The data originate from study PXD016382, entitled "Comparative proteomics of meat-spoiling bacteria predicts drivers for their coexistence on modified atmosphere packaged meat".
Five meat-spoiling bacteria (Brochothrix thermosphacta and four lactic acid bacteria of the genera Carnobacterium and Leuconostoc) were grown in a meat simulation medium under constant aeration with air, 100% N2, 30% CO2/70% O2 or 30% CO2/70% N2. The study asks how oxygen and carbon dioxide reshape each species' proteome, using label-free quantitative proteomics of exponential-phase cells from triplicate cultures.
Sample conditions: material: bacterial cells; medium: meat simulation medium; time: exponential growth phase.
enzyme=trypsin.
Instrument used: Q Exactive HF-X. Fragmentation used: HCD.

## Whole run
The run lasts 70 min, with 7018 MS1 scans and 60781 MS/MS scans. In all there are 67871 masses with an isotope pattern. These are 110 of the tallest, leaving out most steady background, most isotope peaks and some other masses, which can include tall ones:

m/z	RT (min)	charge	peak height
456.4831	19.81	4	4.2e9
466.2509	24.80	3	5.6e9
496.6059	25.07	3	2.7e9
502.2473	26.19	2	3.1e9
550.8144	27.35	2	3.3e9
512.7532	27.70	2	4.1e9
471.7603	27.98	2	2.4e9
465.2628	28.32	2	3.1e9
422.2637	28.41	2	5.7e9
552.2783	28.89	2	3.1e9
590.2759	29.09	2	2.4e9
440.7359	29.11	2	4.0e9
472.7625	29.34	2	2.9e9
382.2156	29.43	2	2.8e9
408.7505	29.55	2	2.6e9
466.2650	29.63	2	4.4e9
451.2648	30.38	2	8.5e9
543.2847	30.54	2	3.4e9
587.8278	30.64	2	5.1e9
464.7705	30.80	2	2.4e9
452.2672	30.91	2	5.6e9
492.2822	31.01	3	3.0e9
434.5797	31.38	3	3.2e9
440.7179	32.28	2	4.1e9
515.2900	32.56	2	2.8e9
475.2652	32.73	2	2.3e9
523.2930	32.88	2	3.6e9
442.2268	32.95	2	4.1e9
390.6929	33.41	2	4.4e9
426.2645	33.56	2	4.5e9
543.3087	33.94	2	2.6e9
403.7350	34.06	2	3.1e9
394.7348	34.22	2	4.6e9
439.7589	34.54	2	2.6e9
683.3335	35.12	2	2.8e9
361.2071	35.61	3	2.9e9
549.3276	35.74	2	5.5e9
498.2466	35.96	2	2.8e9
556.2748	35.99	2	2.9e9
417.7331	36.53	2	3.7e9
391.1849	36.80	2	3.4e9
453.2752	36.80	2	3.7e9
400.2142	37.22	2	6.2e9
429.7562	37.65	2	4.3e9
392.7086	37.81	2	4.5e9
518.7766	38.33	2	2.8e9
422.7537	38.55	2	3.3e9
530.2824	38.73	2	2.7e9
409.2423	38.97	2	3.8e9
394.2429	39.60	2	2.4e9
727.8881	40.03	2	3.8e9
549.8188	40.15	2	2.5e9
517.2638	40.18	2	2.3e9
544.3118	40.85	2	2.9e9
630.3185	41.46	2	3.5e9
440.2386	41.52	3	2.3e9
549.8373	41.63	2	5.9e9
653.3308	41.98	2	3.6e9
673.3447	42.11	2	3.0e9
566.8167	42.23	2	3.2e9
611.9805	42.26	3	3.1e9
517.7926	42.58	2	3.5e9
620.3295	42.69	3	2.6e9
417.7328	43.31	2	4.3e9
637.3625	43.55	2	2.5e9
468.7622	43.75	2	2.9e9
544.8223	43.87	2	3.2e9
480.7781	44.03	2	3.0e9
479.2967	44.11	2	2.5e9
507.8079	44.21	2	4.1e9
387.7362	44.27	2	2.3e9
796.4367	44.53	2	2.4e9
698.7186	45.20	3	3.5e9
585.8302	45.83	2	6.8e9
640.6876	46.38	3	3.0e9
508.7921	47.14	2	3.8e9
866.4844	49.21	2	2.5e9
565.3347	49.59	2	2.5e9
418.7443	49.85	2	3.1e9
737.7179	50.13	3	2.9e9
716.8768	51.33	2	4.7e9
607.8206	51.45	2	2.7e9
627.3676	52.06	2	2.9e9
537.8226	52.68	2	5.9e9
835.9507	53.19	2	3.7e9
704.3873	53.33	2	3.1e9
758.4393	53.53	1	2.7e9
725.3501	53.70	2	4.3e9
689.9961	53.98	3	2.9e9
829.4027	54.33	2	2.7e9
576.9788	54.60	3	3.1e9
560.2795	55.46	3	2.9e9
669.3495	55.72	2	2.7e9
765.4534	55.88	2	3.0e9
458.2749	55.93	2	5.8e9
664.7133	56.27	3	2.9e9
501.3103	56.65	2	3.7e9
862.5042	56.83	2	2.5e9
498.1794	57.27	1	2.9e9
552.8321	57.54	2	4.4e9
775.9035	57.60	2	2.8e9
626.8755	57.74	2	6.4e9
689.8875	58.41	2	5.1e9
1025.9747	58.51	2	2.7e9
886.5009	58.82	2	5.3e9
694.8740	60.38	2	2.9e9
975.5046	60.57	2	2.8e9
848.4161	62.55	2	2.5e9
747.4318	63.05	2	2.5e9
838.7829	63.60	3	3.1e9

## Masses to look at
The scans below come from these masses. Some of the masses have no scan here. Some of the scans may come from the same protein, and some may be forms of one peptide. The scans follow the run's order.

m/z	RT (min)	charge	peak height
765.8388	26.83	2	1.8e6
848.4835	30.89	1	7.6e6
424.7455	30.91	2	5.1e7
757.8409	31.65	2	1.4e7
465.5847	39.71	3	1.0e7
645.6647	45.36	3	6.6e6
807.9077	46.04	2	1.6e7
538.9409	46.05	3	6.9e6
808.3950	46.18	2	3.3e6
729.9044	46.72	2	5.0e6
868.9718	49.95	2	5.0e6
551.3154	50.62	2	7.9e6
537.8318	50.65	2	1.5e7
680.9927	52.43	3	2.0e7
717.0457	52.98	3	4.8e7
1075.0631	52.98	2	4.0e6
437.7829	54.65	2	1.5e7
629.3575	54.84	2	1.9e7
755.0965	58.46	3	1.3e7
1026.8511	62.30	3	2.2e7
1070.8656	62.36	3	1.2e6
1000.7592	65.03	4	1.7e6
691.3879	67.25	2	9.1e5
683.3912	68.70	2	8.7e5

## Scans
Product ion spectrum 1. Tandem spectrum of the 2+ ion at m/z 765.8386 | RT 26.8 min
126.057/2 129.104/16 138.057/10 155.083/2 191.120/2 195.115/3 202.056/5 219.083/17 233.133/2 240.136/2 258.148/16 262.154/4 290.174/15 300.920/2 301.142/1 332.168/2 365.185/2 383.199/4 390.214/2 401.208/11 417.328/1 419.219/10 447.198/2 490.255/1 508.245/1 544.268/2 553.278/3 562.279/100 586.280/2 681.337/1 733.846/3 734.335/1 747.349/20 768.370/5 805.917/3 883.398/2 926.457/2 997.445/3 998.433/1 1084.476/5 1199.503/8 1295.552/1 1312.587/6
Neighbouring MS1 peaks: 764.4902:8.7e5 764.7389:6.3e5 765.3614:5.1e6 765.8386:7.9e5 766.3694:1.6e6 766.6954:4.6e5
Rank 1: AM(ox)IDSNDSQYQSR
Estimated confidence: 0.99
Alternative assignments: none in contention
Fragment annotation: b2-CH4SO = 155.083; b2 = 219.083; y2 = 262.154; b3 = 332.168; b4-CH4SO = 383.199; y3 = 390.214; b4 = 447.198; y4 = 553.278; y5 = 681.337; y6 = 768.370; y7 = 883.398; y8 = 997.445; y9 = 1084.476; y10 = 1199.503; y11-NH3 = 1295.552; y11 = 1312.587

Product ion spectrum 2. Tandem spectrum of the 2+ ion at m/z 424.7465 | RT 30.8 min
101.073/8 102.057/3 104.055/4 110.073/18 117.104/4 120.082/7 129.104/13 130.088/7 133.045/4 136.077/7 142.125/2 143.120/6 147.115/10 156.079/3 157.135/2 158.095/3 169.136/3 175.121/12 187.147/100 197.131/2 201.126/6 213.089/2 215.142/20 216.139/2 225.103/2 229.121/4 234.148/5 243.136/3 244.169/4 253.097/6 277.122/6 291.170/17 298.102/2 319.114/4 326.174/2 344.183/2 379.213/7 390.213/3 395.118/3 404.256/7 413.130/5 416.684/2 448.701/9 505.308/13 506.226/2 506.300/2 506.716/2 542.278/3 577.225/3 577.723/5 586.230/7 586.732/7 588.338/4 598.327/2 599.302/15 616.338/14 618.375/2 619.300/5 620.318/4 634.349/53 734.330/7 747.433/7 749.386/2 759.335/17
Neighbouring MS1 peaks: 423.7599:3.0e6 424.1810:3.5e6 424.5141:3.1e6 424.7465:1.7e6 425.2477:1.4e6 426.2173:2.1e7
Rank 1: TLETIGSK
Estimated confidence: 0.99
Alternative assignments: none in contention
Fragment annotation: E immonium = 102.057; y1-H2O = 129.104; y1-NH3 = 130.088; y1 = 147.115; a2 = 187.147; b2-H2O = 197.131; b2 = 215.142; y2-H2O = 216.139; y2 = 234.148; int LE = 243.136; y3 = 291.170; b3-H2O = 326.174; b3 = 344.183; y4 = 404.256; y5 = 505.308; y6-H2O = 616.338; y6 = 634.349; y7 = 747.433

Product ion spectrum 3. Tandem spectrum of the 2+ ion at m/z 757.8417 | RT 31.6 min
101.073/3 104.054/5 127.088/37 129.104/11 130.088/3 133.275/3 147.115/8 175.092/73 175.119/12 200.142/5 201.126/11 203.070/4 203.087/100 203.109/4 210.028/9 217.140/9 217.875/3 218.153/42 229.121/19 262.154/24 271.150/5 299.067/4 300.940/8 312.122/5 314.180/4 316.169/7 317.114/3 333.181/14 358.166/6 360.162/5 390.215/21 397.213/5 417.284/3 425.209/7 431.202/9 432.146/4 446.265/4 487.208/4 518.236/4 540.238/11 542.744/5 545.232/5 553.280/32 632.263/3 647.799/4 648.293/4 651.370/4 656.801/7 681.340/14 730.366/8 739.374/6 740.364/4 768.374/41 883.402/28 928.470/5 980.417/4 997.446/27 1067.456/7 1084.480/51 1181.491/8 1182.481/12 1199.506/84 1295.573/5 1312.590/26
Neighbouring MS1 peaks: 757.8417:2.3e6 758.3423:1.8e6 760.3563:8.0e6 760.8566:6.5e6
Relative to scan 1, the neutral mass is about 15.99 Da lighter. Shared peaks include scan 1's y4, y5, y6, y7, y8, y9, y10 and y11. Shifted by that mass: scan 1's b2 to 203.087, b3 to 316.169, b4 to 431.202.
Rank 1: AMIDSNDSQYQSR
Estimated confidence: 0.99
Alternative assignments: none in contention
Fragment annotation: Q immonium = 101.073; M immonium = 104.054; a2 = 175.092; y1 = 175.119; int ID-CO = 201.126; int DS = 203.070; b2 = 203.087; int ID = 229.121; y2 = 262.154; b3 = 316.169; int DSN = 317.114; int MID = 360.162; y3 = 390.215; b4 = 431.202; b5 = 518.236; y9^2+ = 542.744; y4 = 553.280; y11-H2O^2+ = 647.799; y11-NH3^2+ = 648.293; y11^2+ = 656.801; y5 = 681.340; y6 = 768.374; y7 = 883.402; y8-NH3 = 980.417; y8 = 997.446; y9-NH3 = 1067.456; y9 = 1084.480; y10-H2O = 1181.491; y10-NH3 = 1182.481; y10 = 1199.506; y11-NH3 = 1295.573; y11 = 1312.590

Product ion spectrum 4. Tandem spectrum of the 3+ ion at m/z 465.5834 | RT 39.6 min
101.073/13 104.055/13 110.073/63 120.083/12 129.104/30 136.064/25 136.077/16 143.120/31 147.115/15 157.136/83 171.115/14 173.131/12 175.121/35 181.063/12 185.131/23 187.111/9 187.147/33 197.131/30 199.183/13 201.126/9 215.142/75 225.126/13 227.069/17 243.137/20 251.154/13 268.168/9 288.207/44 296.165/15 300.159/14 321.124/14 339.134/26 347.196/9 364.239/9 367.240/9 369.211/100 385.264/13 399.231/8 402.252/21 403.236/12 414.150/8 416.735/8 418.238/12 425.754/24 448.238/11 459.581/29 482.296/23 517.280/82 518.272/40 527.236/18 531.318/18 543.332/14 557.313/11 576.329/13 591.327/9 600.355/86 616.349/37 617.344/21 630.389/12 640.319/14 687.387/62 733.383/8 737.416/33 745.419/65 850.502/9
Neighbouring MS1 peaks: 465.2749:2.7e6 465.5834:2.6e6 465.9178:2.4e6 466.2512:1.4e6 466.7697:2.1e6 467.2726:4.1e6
Rank 1: QDGMIIHGGTPLR
Estimated confidence: 0.99
Alternative assignments: none in contention
Fragment annotation: a1 = 101.073; M immonium = 104.055; H immonium = 110.073; y1 = 175.121; b2-NH3 = 227.069; y2 = 288.207; int IIH = 364.239; y7^2+ = 369.211; y3 = 385.264; b4-H2O = 414.150; y8^2+ = 425.754; prec-H2O^3+ = 459.581; y9^2+ = 482.296; b5-H2O = 527.236; y5 = 543.332; y11^2+ = 576.329; y6 = 600.355; b6-H2O = 640.319; y7 = 737.416; y8 = 850.502
Looks chimeric with: AIDVIAAEK, 2+, precursor 465.28. Ions: y1 = 147.115; b2 = 185.131; b3 = 300.159; y3 = 347.196; b4 = 399.231; y4 = 418.238; y5 = 531.318; y6 = 630.389; y7 = 745.419

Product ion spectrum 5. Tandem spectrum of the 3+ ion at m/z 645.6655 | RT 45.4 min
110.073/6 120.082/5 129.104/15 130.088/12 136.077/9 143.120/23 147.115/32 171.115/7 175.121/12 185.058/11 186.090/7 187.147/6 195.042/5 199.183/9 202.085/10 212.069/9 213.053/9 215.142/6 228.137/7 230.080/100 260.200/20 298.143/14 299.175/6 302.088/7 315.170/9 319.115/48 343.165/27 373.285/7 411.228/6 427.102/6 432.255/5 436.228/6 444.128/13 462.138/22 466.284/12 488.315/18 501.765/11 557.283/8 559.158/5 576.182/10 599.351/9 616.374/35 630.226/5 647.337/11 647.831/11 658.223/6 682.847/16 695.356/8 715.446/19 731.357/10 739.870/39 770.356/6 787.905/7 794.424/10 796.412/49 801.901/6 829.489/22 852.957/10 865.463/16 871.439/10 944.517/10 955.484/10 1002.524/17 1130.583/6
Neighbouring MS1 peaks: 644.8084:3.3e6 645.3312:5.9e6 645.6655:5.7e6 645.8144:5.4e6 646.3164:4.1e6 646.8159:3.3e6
Rank 1: DNILNAYQHAVNDKYR as its M+1 isotope
Estimated confidence: 0.99
Alternative assignments: none in contention
Fragment annotation: H immonium = 110.073; Y immonium = 136.077; int AV-CO = 143.120; int AV = 171.115; y1 = 175.121; int NA = 186.090; a2 = 202.085; b2-H2O = 212.069; b2-NH3 = 213.053; int NI = 228.137; b2 = 230.080; int LNA = 299.175; a3 = 315.170; b3 = 343.165; y3 = 466.284; y8^2+ = 501.765; y9-NH3^2+ = 557.283; y11^2+ = 682.847; y5 = 695.356; y12-NH3^2+ = 731.357; y12^2+ = 739.870; y13-NH3^2+ = 787.905; y6 = 794.424; y13^2+ = 796.412; y14^2+ = 852.957; y7 = 865.463; y8 = 1002.524; y9 = 1130.583

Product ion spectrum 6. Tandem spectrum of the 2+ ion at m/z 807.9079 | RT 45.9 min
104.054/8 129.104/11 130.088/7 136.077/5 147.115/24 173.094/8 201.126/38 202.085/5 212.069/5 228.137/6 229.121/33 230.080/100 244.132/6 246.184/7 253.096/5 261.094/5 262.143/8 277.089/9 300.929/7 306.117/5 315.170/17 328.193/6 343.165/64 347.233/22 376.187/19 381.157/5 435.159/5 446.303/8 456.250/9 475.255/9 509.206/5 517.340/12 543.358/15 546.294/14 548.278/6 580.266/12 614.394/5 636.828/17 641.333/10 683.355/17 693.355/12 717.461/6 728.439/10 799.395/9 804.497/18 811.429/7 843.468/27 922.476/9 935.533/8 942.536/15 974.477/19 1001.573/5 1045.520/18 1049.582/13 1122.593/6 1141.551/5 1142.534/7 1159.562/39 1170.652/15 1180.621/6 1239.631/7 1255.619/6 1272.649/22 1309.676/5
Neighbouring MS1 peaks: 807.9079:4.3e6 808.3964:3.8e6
Rank 1: DNILNAYQHAVNDK
Estimated confidence: 0.99
Alternative assignments: none in contention
Fragment annotation: y1-H2O = 129.104; y1-NH3 = 130.088; Y immonium = 136.077; y1 = 147.115; a2 = 202.085; b2-H2O = 212.069; int NI = 228.137; b2 = 230.080; y2-H2O = 244.132; y2 = 262.143; a3 = 315.170; b3 = 343.165; y3 = 376.187; b4 = 456.250; y4 = 475.255; y5 = 546.294; y11^2+ = 636.828; b6 = 641.333; y6 = 683.355; prec-NH3^2+ = 799.395; y8 = 974.477; y9 = 1045.520; y10-H2O = 1141.551; y10-NH3 = 1142.534; y10 = 1159.562; b11 = 1239.631; y11-NH3 = 1255.619; y11 = 1272.649

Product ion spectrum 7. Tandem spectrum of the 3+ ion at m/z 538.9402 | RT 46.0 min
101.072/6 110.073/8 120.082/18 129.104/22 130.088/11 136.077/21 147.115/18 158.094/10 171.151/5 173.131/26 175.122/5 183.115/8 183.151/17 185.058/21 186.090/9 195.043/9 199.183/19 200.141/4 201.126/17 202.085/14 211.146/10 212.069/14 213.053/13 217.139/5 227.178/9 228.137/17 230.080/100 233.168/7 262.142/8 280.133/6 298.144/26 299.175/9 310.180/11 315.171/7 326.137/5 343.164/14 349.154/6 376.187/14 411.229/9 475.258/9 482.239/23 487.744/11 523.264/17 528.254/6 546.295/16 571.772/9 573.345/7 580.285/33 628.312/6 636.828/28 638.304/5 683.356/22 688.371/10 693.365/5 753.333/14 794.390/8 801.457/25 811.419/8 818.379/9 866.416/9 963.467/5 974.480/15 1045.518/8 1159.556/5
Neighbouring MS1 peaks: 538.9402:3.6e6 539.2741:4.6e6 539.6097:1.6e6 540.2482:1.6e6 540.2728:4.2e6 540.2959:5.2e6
Same neutral mass as scan 6, at another charge and at about the same time. The peaks in common include that scan's y3, y4, y5, y6, y8, y9, y10 and y11^2+.
Rank 1: DNILNAYQHAVNDK
Estimated confidence: 0.99
Alternative assignments: none in contention
Fragment annotation: Q immonium = 101.072; H immonium = 110.073; y1-H2O = 129.104; y1-NH3 = 130.088; Y immonium = 136.077; y1 = 147.115; int NA-CO = 158.094; int NA = 186.090; int IL-CO = 199.183; int NI-CO = 200.141; a2 = 202.085; b2-H2O = 212.069; b2-NH3 = 213.053; int IL = 227.178; int NI = 228.137; b2 = 230.080; y2 = 262.142; int LNA = 299.175; a3 = 315.171; b3-NH3 = 326.137; b3 = 343.164; int NAY = 349.154; y3 = 376.187; y4 = 475.258; y8^2+ = 487.744; y9^2+ = 523.264; y5 = 546.295; y10-NH3^2+ = 571.772; y10^2+ = 580.285; y11-NH3^2+ = 628.312; y11^2+ = 636.828; y6 = 683.356; y12^2+ = 693.365; y7-NH3 = 794.390; y7 = 811.419; y8 = 974.480; y9 = 1045.518; y10 = 1159.556

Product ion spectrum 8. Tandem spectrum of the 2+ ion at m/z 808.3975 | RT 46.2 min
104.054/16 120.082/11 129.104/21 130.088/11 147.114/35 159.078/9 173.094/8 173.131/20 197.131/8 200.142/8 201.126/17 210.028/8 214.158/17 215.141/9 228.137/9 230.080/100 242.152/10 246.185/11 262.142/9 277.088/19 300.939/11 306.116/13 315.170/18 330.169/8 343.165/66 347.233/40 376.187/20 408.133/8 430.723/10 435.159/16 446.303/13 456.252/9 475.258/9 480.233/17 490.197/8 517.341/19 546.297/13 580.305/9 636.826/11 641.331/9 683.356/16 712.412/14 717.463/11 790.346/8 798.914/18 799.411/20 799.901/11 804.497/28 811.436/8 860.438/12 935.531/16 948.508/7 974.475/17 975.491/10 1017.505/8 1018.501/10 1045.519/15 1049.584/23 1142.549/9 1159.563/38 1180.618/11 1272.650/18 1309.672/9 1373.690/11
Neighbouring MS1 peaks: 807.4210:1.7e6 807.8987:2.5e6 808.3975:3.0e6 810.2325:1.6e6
Rank 1: SAM(ox)EMNMSTVAVTVK as its M+1 isotope
Estimated confidence: 0.90
Alternative assignments: none in contention
Fragment annotation: M immonium = 104.054; y1-H2O = 129.104; y1-NH3 = 130.088; y1 = 147.114; b2 = 159.078; y2 = 246.185; b3 = 306.116; y3 = 347.233; int M(ox)EM = 408.133; b4 = 435.159; y4 = 446.303; y5 = 517.341; y7 = 717.463; y8 = 804.497; y9 = 935.531; y10 = 1049.584; y11 = 1180.618; y12 = 1309.672
Looks chimeric with: DNILNAYQHAVNDK, 2+, precursor 807.91. Ions: b2 = 230.080; y2 = 262.142; b3 = 343.165; y3 = 376.187; b4 = 456.252; y4 = 475.258; y5 = 546.297; b6 = 641.331; y6 = 683.356; y8 = 974.475; y9 = 1045.519; y10 = 1159.563; y11 = 1272.650

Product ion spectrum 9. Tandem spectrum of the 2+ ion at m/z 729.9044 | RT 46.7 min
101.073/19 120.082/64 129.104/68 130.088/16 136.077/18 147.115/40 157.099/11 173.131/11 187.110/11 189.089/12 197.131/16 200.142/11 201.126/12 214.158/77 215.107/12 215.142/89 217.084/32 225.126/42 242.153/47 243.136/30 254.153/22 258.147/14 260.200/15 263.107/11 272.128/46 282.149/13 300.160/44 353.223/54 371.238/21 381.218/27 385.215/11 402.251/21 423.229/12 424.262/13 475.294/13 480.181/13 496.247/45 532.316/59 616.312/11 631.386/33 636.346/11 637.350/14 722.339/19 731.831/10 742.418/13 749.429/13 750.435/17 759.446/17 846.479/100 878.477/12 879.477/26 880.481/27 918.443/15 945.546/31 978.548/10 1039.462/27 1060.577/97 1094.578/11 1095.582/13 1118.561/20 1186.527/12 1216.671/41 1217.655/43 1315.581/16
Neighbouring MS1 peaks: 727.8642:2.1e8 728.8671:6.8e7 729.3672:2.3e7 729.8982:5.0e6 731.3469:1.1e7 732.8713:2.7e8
Rank 1: ELGVDVSQVGSQIK
Estimated confidence: 0.99
Alternative assignments: none in contention
Fragment annotation: Q immonium = 101.073; y1-H2O = 129.104; y1-NH3 = 130.088; y1 = 147.115; int GV = 157.099; int VS = 187.110; int QI-CO = 214.158; int VD = 215.107; a2 = 215.142; b2-H2O = 225.126; int QI = 242.153; b2 = 243.136; y2 = 260.200; int GVD = 272.128; b3-H2O = 282.149; b3 = 300.160; y3-NH3 = 371.238; b4-H2O = 381.218; int LGVD = 385.215; y4 = 475.294; b5-H2O = 496.247; y5 = 532.316; y6 = 631.386; y7-NH3 = 742.418; y7 = 759.446; y8 = 846.479; y9 = 945.546; y10 = 1060.577; y12 = 1216.671

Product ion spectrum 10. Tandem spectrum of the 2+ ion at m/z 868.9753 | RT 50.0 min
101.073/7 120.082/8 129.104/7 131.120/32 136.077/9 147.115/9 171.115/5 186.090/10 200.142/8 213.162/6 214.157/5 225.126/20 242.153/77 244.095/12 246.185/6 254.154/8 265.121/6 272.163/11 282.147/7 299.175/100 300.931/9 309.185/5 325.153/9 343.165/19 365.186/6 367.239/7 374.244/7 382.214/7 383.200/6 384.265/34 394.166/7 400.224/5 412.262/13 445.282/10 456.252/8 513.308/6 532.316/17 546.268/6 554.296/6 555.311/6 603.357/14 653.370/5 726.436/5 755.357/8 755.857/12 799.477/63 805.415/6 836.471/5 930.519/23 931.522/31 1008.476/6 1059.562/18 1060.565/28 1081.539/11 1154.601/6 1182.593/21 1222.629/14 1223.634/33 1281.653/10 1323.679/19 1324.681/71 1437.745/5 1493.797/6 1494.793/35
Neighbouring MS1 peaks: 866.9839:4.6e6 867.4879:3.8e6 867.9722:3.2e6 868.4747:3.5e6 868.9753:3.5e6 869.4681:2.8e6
Rank 1: LQGITYEMPVASAQVK as its M+2 isotope
Estimated confidence: 0.99
Alternative assignments: none in contention
Fragment annotation: Q immonium = 101.073; y1-H2O = 129.104; Y immonium = 136.077; y1 = 147.115; int GI = 171.115; int QG = 186.090; a2 = 214.157; b2-NH3 = 225.126; b2 = 242.153; y2 = 246.185; int GIT-H2O = 254.154; int TY = 265.121; int GIT = 272.163; b3-NH3 = 282.147; b3 = 299.175; y3 = 374.244; a4 = 384.265; int TYE = 394.166; int QGIT = 400.224; b4 = 412.262; y4 = 445.282; b5 = 513.308; y5 = 532.316; int PVASAQ = 554.296; y6 = 603.357; y8 = 799.477; b7 = 805.415; y9 = 930.519; y9 isotope = 931.522; y10 = 1059.562; y10 isotope = 1060.565; y11 = 1222.629; y11 isotope = 1223.634; y12 = 1323.679; y12 isotope = 1324.681; y14 = 1493.797; y14 isotope = 1494.793

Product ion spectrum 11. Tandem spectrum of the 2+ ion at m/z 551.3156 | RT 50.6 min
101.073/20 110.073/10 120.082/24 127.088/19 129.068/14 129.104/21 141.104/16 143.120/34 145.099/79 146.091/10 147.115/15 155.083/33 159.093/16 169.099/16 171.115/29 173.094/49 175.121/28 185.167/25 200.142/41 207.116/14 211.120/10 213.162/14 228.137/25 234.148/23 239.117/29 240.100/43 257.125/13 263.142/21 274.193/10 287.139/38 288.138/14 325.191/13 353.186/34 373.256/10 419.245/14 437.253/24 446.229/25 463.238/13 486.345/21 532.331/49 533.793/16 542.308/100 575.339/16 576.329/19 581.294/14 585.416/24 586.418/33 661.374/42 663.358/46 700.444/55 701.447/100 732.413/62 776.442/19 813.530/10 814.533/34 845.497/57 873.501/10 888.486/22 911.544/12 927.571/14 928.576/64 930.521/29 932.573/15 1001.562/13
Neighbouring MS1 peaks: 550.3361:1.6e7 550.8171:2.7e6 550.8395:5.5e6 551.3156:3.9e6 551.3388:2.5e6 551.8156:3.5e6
Rank 1: VAGPLSLMNAK as its M+1 isotope
Estimated confidence: 0.99
Alternative assignments: none in contention
Fragment annotation: y1-H2O = 129.104; a2 = 143.120; y1 = 147.115; b2 = 171.115; a3 = 200.142; b3 = 228.137; b4 = 325.191; y8^2+ = 437.253; y4 = 463.238; prec-NH3^2+ = 542.308; y5 = 576.329; y6 = 663.358; y7 = 776.442; y8 = 873.501; y9 = 930.521; y10 = 1001.562

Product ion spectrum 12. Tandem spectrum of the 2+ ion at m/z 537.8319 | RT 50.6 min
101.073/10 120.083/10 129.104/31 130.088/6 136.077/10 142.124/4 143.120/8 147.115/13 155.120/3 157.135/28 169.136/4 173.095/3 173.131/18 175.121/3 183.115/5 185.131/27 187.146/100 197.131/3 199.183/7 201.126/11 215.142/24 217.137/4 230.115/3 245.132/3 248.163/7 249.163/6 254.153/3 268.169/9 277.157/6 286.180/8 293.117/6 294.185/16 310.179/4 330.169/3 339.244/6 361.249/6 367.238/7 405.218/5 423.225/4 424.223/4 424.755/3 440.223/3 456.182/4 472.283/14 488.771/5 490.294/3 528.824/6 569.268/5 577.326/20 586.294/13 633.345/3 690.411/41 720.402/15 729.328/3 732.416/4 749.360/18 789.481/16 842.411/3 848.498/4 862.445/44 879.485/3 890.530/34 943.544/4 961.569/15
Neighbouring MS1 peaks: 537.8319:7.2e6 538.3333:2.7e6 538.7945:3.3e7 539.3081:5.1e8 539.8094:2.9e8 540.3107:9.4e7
Rank 1: IATVISELTK
Estimated confidence: 0.99
Alternative assignments: none in contention
Fragment annotation: y1-H2O = 129.104; y1-NH3 = 130.088; y1 = 147.115; a2 = 157.135; b2 = 185.131; y2 = 248.163; b3-H2O = 268.169; b3 = 286.180; int ISE = 330.169; y3 = 361.249; b4-H2O = 367.238; y4-H2O = 472.283; y4 = 490.294; prec-H2O^2+ = 528.824; y5 = 577.326; y6 = 690.411; y7 = 789.481; y8 = 890.530; y9 = 961.569

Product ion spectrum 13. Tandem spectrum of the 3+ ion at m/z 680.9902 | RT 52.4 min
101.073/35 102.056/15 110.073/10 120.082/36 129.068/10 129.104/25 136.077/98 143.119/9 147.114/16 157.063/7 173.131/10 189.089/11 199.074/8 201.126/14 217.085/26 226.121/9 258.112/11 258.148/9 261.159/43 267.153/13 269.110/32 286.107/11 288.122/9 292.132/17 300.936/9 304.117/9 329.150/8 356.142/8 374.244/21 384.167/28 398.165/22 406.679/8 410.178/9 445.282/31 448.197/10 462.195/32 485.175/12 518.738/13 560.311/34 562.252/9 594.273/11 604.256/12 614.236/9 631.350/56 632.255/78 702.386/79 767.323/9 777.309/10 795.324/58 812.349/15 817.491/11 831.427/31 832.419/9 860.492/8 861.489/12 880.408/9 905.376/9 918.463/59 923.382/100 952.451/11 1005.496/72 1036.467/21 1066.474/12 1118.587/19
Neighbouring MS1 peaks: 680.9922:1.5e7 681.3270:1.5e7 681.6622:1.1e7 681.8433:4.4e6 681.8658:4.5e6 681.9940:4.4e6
Rank 1: MHSEFYQLSSEAADALNK
Estimated confidence: 0.99
Alternative assignments: none in contention
Fragment annotation: Q immonium = 101.073; E immonium = 102.056; H immonium = 110.073; F immonium = 120.082; y1-H2O = 129.104; Y immonium = 136.077; y1 = 147.114; int LS-CO = 173.131; int SE-CO = 189.089; int SE-H2O = 199.074; int LS = 201.126; int SE = 217.085; int AAD = 258.112; y2 = 261.159; b2 = 269.110; int SSE-H2O = 286.107; int SEA = 288.122; int YQ = 292.132; int SSE = 304.117; int AADA = 329.150; b3 = 356.142; y3 = 374.244; b6^2+ = 398.165; y4 = 445.282; b7^2+ = 462.195; b8^2+ = 518.738; y5 = 560.311; b9^2+ = 562.252; y6 = 631.350; b5 = 632.255; y7 = 702.386; a6 = 767.323; b6-H2O = 777.309; b6 = 795.324; y8 = 831.427; b7-H2O = 905.376; y9 = 918.463; b7 = 923.382; y10 = 1005.496; b8 = 1036.467; y11 = 1118.587

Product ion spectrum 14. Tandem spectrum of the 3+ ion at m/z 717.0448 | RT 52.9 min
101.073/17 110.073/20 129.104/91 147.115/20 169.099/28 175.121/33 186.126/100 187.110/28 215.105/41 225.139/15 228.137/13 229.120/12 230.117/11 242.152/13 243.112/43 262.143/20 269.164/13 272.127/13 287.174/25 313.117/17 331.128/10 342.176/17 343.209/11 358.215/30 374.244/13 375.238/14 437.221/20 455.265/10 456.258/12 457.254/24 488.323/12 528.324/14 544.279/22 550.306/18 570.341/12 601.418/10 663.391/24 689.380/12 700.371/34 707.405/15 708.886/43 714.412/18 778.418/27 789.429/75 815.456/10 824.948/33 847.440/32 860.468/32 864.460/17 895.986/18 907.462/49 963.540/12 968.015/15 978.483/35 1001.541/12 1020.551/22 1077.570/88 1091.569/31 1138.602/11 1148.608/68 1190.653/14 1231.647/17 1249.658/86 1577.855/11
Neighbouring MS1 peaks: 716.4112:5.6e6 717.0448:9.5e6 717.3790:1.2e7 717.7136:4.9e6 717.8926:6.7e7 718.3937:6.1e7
Rank 1: VDGSAAAPTAGLHWTPELLDK
Estimated confidence: 0.99
Alternative assignments: none in contention
Fragment annotation: H immonium = 110.073; y1-H2O = 129.104; y1 = 147.115; a2 = 187.110; b2 = 215.105; int SAA = 230.117; int AGL = 242.152; y2 = 262.143; b3 = 272.127; int DGSA = 331.128; y6 = 714.412; y14^2+ = 789.429; y7 = 815.456; y15^2+ = 824.948; y16^2+ = 860.468; y17^2+ = 895.986; y19^2+ = 968.015; y8 = 1001.541; y9 = 1138.602; y14 = 1577.855
Looks chimeric with: GGQVLMFGVGGPDAK, 2+, precursor 716.88. Ions: b3 = 243.112; b5 = 455.265; y6 = 544.279; y8 = 700.371; y9 = 847.440; y10 = 978.483; y11 = 1091.569

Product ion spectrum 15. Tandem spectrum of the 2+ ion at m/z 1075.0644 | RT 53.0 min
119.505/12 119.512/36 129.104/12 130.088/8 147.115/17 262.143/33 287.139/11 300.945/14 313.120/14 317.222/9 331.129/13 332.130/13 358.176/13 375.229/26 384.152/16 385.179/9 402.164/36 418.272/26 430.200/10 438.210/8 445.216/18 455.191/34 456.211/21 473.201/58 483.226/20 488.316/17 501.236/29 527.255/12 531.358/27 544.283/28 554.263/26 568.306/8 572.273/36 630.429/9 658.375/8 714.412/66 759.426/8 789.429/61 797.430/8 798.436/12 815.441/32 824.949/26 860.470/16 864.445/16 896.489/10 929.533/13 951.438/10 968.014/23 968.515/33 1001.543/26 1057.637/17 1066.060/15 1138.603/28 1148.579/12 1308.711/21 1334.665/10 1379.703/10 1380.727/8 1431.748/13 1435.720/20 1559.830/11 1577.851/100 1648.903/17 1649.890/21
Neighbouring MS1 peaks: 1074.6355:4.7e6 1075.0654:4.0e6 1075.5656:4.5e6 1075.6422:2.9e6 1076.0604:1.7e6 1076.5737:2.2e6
Same neutral mass as scan 14, in a different charge state and at about the same time. The peaks in common include scan 14's y6, y8, y9, y14, y14^2+, y15^2+, y16^2+ and y19^2+.
Rank 1: VDGSAAAPTAGLHWTPELLDK
Estimated confidence: 0.99
Alternative assignments: none in contention
Fragment annotation: y1-H2O = 129.104; y1-NH3 = 130.088; y1 = 147.115; y2 = 262.143; int GSAA = 287.139; int DGSA = 331.129; y3 = 375.229; b5 = 430.200; b6-H2O = 483.226; y4 = 488.316; b6 = 501.236; a7 = 544.283; b7-H2O = 554.263; int PELLD = 568.306; b7 = 572.273; y6 = 714.412; y14^2+ = 789.429; y7-NH3 = 798.436; y15^2+ = 824.949; y16^2+ = 860.470; y19^2+ = 968.014; y19^2+ isotope = 968.515; y8 = 1001.543; prec-H2O^2+ = 1066.060; y9 = 1138.603; b13 = 1148.579; y11 = 1308.711; b14 = 1334.665; b15 = 1435.720; y14-H2O = 1559.830; y14 = 1577.851; y15 = 1648.903

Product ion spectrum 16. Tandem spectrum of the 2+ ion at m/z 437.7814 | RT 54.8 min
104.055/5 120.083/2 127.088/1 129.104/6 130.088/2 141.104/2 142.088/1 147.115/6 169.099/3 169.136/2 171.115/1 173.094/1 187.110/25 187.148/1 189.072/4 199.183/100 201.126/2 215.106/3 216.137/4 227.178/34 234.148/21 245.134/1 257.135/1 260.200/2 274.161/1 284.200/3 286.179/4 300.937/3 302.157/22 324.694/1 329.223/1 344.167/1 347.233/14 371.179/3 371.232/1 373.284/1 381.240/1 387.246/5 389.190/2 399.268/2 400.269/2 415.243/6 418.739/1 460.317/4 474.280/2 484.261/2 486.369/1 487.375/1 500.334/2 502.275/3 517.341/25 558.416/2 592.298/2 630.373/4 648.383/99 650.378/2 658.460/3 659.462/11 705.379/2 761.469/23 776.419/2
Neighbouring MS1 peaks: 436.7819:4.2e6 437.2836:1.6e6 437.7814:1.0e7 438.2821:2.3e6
Rank 1: LLMGLLSK
Estimated confidence: 0.99
Alternative assignments: none in contention
Fragment annotation: M immonium = 104.055; y1-H2O = 129.104; y1-NH3 = 130.088; y1 = 147.115; int GL = 171.115; int MG = 189.072; a2 = 199.183; int LS = 201.126; y2-H2O = 216.137; b2 = 227.178; y2 = 234.148; int LM = 245.134; int GLL = 284.200; int LMG = 302.157; y6^2+ = 324.694; y3-H2O = 329.223; y3 = 347.233; int GLLS = 371.232; y7^2+ = 381.240; a4 = 387.246; b4 = 415.243; y4 = 460.317; y5 = 517.341; y6-H2O = 630.373; y6 = 648.383; y7 = 761.469

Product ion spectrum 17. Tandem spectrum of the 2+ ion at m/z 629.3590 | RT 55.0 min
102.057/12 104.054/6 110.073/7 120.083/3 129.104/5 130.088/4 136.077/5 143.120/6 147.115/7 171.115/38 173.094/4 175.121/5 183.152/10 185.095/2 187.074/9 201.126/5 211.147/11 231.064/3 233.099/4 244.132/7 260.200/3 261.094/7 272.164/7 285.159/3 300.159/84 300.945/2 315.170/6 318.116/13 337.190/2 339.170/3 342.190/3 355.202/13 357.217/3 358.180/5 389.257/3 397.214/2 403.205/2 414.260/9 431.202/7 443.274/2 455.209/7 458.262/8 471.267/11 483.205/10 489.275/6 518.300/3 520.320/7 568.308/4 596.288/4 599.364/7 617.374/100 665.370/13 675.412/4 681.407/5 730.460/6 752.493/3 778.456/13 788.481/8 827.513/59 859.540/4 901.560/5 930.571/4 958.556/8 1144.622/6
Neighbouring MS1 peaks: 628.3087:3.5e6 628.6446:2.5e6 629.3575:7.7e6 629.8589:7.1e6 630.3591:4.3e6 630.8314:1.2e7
Rank 1: LGEMPLPPYIK
Estimated confidence: 0.99
Alternative assignments: none in contention
Fragment annotation: E immonium = 102.057; M immonium = 104.054; y1-H2O = 129.104; y1-NH3 = 130.088; Y immonium = 136.077; a2 = 143.120; y1 = 147.115; b2 = 171.115; int PL-CO = 183.152; int GE = 187.074; int PL = 211.147; int EM-CO = 233.099; y2 = 260.200; int EM = 261.094; a3 = 272.164; b3 = 300.159; int GEM = 318.116; int MPL = 342.190; y6-NH3^2+ = 357.217; int PPY = 358.180; a4 = 403.205; y7^2+ = 414.260; b4 = 431.202; y8-NH3^2+ = 471.267; y4 = 520.320; y5 = 617.374; int PLPPYI = 681.407; y6 = 730.460; y7 = 827.513; y8 = 958.556; y10 = 1144.622

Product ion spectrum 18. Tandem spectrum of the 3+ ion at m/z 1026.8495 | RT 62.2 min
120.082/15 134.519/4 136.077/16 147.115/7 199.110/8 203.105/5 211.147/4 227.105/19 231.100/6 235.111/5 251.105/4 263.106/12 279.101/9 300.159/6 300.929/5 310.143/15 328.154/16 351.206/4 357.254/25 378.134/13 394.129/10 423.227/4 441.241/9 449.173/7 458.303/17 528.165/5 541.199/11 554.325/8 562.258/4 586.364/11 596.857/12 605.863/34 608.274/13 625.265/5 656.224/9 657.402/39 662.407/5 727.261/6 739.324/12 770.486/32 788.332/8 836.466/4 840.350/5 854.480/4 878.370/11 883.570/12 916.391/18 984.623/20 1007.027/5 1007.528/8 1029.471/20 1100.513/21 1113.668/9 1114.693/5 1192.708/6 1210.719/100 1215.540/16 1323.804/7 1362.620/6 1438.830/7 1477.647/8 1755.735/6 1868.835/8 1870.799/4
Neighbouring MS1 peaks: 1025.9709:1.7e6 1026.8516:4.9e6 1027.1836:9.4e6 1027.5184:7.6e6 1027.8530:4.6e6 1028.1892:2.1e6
Rank 1: TEEQHYQLADFDYDLPETLIAQTPLK
Estimated confidence: 0.99
Alternative assignments: none in contention
Fragment annotation: F immonium = 120.082; Y immonium = 136.077; y1 = 147.115; int TP = 199.110; a2 = 203.105; int LP = 211.147; int PE = 227.105; b2 = 231.100; int DF-CO = 235.111; int DY-CO = 251.105; int DF = 263.106; int DY = 279.101; int LAD = 300.159; int PET-H2O = 310.143; int PET = 328.154; y3 = 357.254; int DFD = 378.134; int DYD = 394.129; int LPET = 441.241; int ADFD = 449.173; y4 = 458.303; int DFDY = 541.199; int PETLI = 554.325; y5 = 586.364; y11-H2O^2+ = 596.857; y11^2+ = 605.863; b10^2+ = 608.274; b5 = 625.265; y6 = 657.402; y12^2+ = 662.407; b12^2+ = 739.324; y7 = 770.486; b6 = 788.332; b14^2+ = 878.370; y8 = 883.570; b7 = 916.391; y9 = 984.623; b8 = 1029.471; b9 = 1100.513; y10 = 1113.668; y11-H2O = 1192.708; y11 = 1210.719; b10 = 1215.540; y12 = 1323.804; b11 = 1362.620; y13 = 1438.830; b12 = 1477.647; b14 = 1755.735; b15 = 1868.835

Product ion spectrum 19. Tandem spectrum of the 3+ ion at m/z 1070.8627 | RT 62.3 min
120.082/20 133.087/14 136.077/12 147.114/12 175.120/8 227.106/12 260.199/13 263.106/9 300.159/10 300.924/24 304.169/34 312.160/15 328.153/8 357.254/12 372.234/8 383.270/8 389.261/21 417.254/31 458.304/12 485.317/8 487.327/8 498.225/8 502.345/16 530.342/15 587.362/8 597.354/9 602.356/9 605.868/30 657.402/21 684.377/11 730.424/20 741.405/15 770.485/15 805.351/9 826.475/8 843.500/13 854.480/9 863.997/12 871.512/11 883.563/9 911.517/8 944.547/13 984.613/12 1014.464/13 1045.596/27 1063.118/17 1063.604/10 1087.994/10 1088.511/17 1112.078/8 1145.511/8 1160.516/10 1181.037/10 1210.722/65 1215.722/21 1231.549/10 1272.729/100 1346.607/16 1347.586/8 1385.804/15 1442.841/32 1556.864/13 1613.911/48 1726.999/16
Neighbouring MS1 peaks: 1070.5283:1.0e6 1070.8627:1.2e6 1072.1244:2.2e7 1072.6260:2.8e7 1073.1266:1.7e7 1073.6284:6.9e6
Rank 1: MTEEQHYQLADFDYDLPETLIAQTPLK as its M+1 isotope
Estimated confidence: 0.90
Alternative assignments: none in contention
Fragment annotation: F immonium = 120.082; Y immonium = 136.077; y1 = 147.114; y2 = 260.199; int LAD = 300.159; int PET = 328.153; y3 = 357.254; y4 = 458.304; y11-NH3^2+ = 597.354; y11^2+ = 605.868; y6 = 657.402; y7 = 770.485; y8 = 883.563; y9 = 984.613; b9 = 1160.516; y11 = 1210.722; b10 = 1231.549; b11 = 1346.607

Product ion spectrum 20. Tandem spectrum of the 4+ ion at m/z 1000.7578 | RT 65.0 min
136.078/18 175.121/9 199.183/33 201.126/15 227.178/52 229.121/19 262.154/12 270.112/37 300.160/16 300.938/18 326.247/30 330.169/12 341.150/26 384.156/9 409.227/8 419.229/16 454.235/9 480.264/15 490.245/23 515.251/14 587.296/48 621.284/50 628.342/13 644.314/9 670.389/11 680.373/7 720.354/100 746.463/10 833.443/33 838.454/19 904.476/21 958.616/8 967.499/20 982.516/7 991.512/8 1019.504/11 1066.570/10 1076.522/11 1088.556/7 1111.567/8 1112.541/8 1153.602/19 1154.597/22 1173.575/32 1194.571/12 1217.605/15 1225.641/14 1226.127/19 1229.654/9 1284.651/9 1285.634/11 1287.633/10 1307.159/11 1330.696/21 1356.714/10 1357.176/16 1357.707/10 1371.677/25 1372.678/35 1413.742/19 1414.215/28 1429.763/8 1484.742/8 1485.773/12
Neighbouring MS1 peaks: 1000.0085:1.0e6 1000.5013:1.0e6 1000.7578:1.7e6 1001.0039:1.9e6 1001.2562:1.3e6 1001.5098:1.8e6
Rank 1: LLVLDADTGLYEDKHFYDILDYVNPGDAIVMNNSR as its M+1 isotope
Estimated confidence: 0.90
Alternative assignments: none in contention
Fragment annotation: Y immonium = 136.078; y1 = 175.121; a2 = 199.183; int LD-CO = 201.126; b2 = 227.178; int LD = 229.121; y2 = 262.154; int PGD = 270.112; int LDA = 300.160; b3 = 326.247; int PGDA = 341.150; int NPGD = 384.156; int PGDAI = 454.235; y4 = 490.245; y11^2+ = 587.296; y5 = 621.284; y12^2+ = 644.314; y6 = 720.354; y7 = 833.443; y8 = 904.476; y9 = 1019.504; y10 = 1076.522; b19^2+ = 1111.567; y11 = 1173.575; y12 = 1287.633; b22^2+ = 1307.159

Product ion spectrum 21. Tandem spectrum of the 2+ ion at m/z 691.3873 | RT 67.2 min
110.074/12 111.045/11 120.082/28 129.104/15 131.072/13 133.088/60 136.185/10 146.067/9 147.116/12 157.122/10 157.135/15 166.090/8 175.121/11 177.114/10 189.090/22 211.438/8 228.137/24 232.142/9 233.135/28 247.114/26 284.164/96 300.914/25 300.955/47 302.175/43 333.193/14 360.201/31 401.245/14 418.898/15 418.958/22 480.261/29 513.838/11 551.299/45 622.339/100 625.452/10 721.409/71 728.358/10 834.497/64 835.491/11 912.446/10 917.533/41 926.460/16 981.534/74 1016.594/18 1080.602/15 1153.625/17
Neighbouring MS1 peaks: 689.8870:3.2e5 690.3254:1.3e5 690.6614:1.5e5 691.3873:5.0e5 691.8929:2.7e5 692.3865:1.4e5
Rank 1: STLVM(ox)LVAAFTGR
Estimated confidence: 0.99
Alternative assignments: none in contention
Fragment annotation: F immonium = 120.082; y1 = 175.121; b2 = 189.090; y2 = 232.142; int VM(ox) = 247.114; b3-H2O = 284.164; b3 = 302.175; y3 = 333.193; int LVM(ox) = 360.201; b4 = 401.245; y4 = 480.261; y5 = 551.299; y6 = 622.339; y7 = 721.409; y8 = 834.497; y9-CH4SO = 917.533; y9 = 981.534; y10 = 1080.602

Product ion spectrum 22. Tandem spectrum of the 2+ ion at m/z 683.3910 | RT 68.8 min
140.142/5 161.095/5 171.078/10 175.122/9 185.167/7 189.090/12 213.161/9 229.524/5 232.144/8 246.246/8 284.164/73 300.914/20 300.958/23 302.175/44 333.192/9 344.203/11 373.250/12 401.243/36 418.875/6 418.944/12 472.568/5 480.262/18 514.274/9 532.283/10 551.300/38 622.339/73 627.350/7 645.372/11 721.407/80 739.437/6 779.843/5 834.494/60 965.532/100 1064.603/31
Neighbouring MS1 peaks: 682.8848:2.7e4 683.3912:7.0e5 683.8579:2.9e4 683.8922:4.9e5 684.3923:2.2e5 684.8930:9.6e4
Relative to scan 21, the neutral mass is about 15.99 Da lighter. Shared peaks include that scan's y1, y2, y3, y4, y5, y6, y7 and y8. Shifted by that mass: scan 21's y9 to 965.532, y10 to 1064.603.
Rank 1: STLVMLVAAFTGR
Estimated confidence: 0.99
Alternative assignments: none in contention
Fragment annotation: a2 = 161.095; b2-H2O = 171.078; y1 = 175.122; int LV-CO = 185.167; b2 = 189.090; int LV = 213.161; y2 = 232.144; b3-H2O = 284.164; b3 = 302.175; y3 = 333.192; int LVM = 344.203; a4 = 373.250; b4 = 401.243; y4 = 480.262; b5-H2O = 514.274; b5 = 532.283; y5 = 551.300; y6 = 622.339; b6 = 645.372; y7 = 721.407; y8 = 834.494; y9 = 965.532; y10 = 1064.603

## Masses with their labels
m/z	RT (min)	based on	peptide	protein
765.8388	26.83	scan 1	AM(ox)IDSNDSQYQSR	YkuJ family protein (A0AB35FXE2)
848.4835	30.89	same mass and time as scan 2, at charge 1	TLETIGSK	queA
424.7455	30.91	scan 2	TLETIGSK	queA
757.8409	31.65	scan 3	AMIDSNDSQYQSR	YkuJ family protein (A0AB35FXE2)
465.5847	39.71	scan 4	QDGMIIHGGTPLR	aroA
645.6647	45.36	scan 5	DNILNAYQHAVNDKYR as its M+1 isotope	a variant or close relative of queA
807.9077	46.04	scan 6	DNILNAYQHAVNDK	a variant or close relative of queA
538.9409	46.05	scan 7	DNILNAYQHAVNDK	a variant or close relative of queA
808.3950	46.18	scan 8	SAM(ox)EMNMSTVAVTVK as its M+1 isotope	rpsK
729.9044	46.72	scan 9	ELGVDVSQVGSQIK	aroA
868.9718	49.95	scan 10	LQGITYEMPVASAQVK as its M+2 isotope	aroA
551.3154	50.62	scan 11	VAGPLSLMNAK as its M+1 isotope	aroA
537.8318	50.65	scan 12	IATVISELTK	aroA
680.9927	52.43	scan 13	MHSEFYQLSSEAADALNK	a variant or close relative of queA
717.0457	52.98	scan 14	VDGSAAAPTAGLHWTPELLDK	queA
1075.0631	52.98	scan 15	VDGSAAAPTAGLHWTPELLDK	queA
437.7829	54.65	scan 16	LLMGLLSK	aroA
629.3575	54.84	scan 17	LGEMPLPPYIK	queA
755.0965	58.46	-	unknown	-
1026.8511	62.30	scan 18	TEEQHYQLADFDYDLPETLIAQTPLK	queA
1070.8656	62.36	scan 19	MTEEQHYQLADFDYDLPETLIAQTPLK as its M+1 isotope	queA
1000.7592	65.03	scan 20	LLVLDADTGLYEDKHFYDILDYVNPGDAIVMNNSR as its M+1 isotope	queA
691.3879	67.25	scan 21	STLVM(ox)LVAAFTGR	queA
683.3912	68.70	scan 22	STLVMLVAAFTGR	queA

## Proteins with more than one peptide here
- Scans 2, 5, 6, 7, 13, 14, 15, 17, 18, 19, 20, 21 and 22: 10 peptides of S-adenosylmethionine:tRNA ribosyltransferase-isomerase (queA, A0ABP2B6A9) or of its close relatives.
- Scans 4, 9, 10, 11, 12 and 16: 6 peptides of 3-phosphoshikimate 1-carboxyvinyltransferase (aroA, A0AB35G0P4). These scans cover residues 59-72, 99-106, 127-137, 156-171, 346-355 and 364-376 of its 434 residues.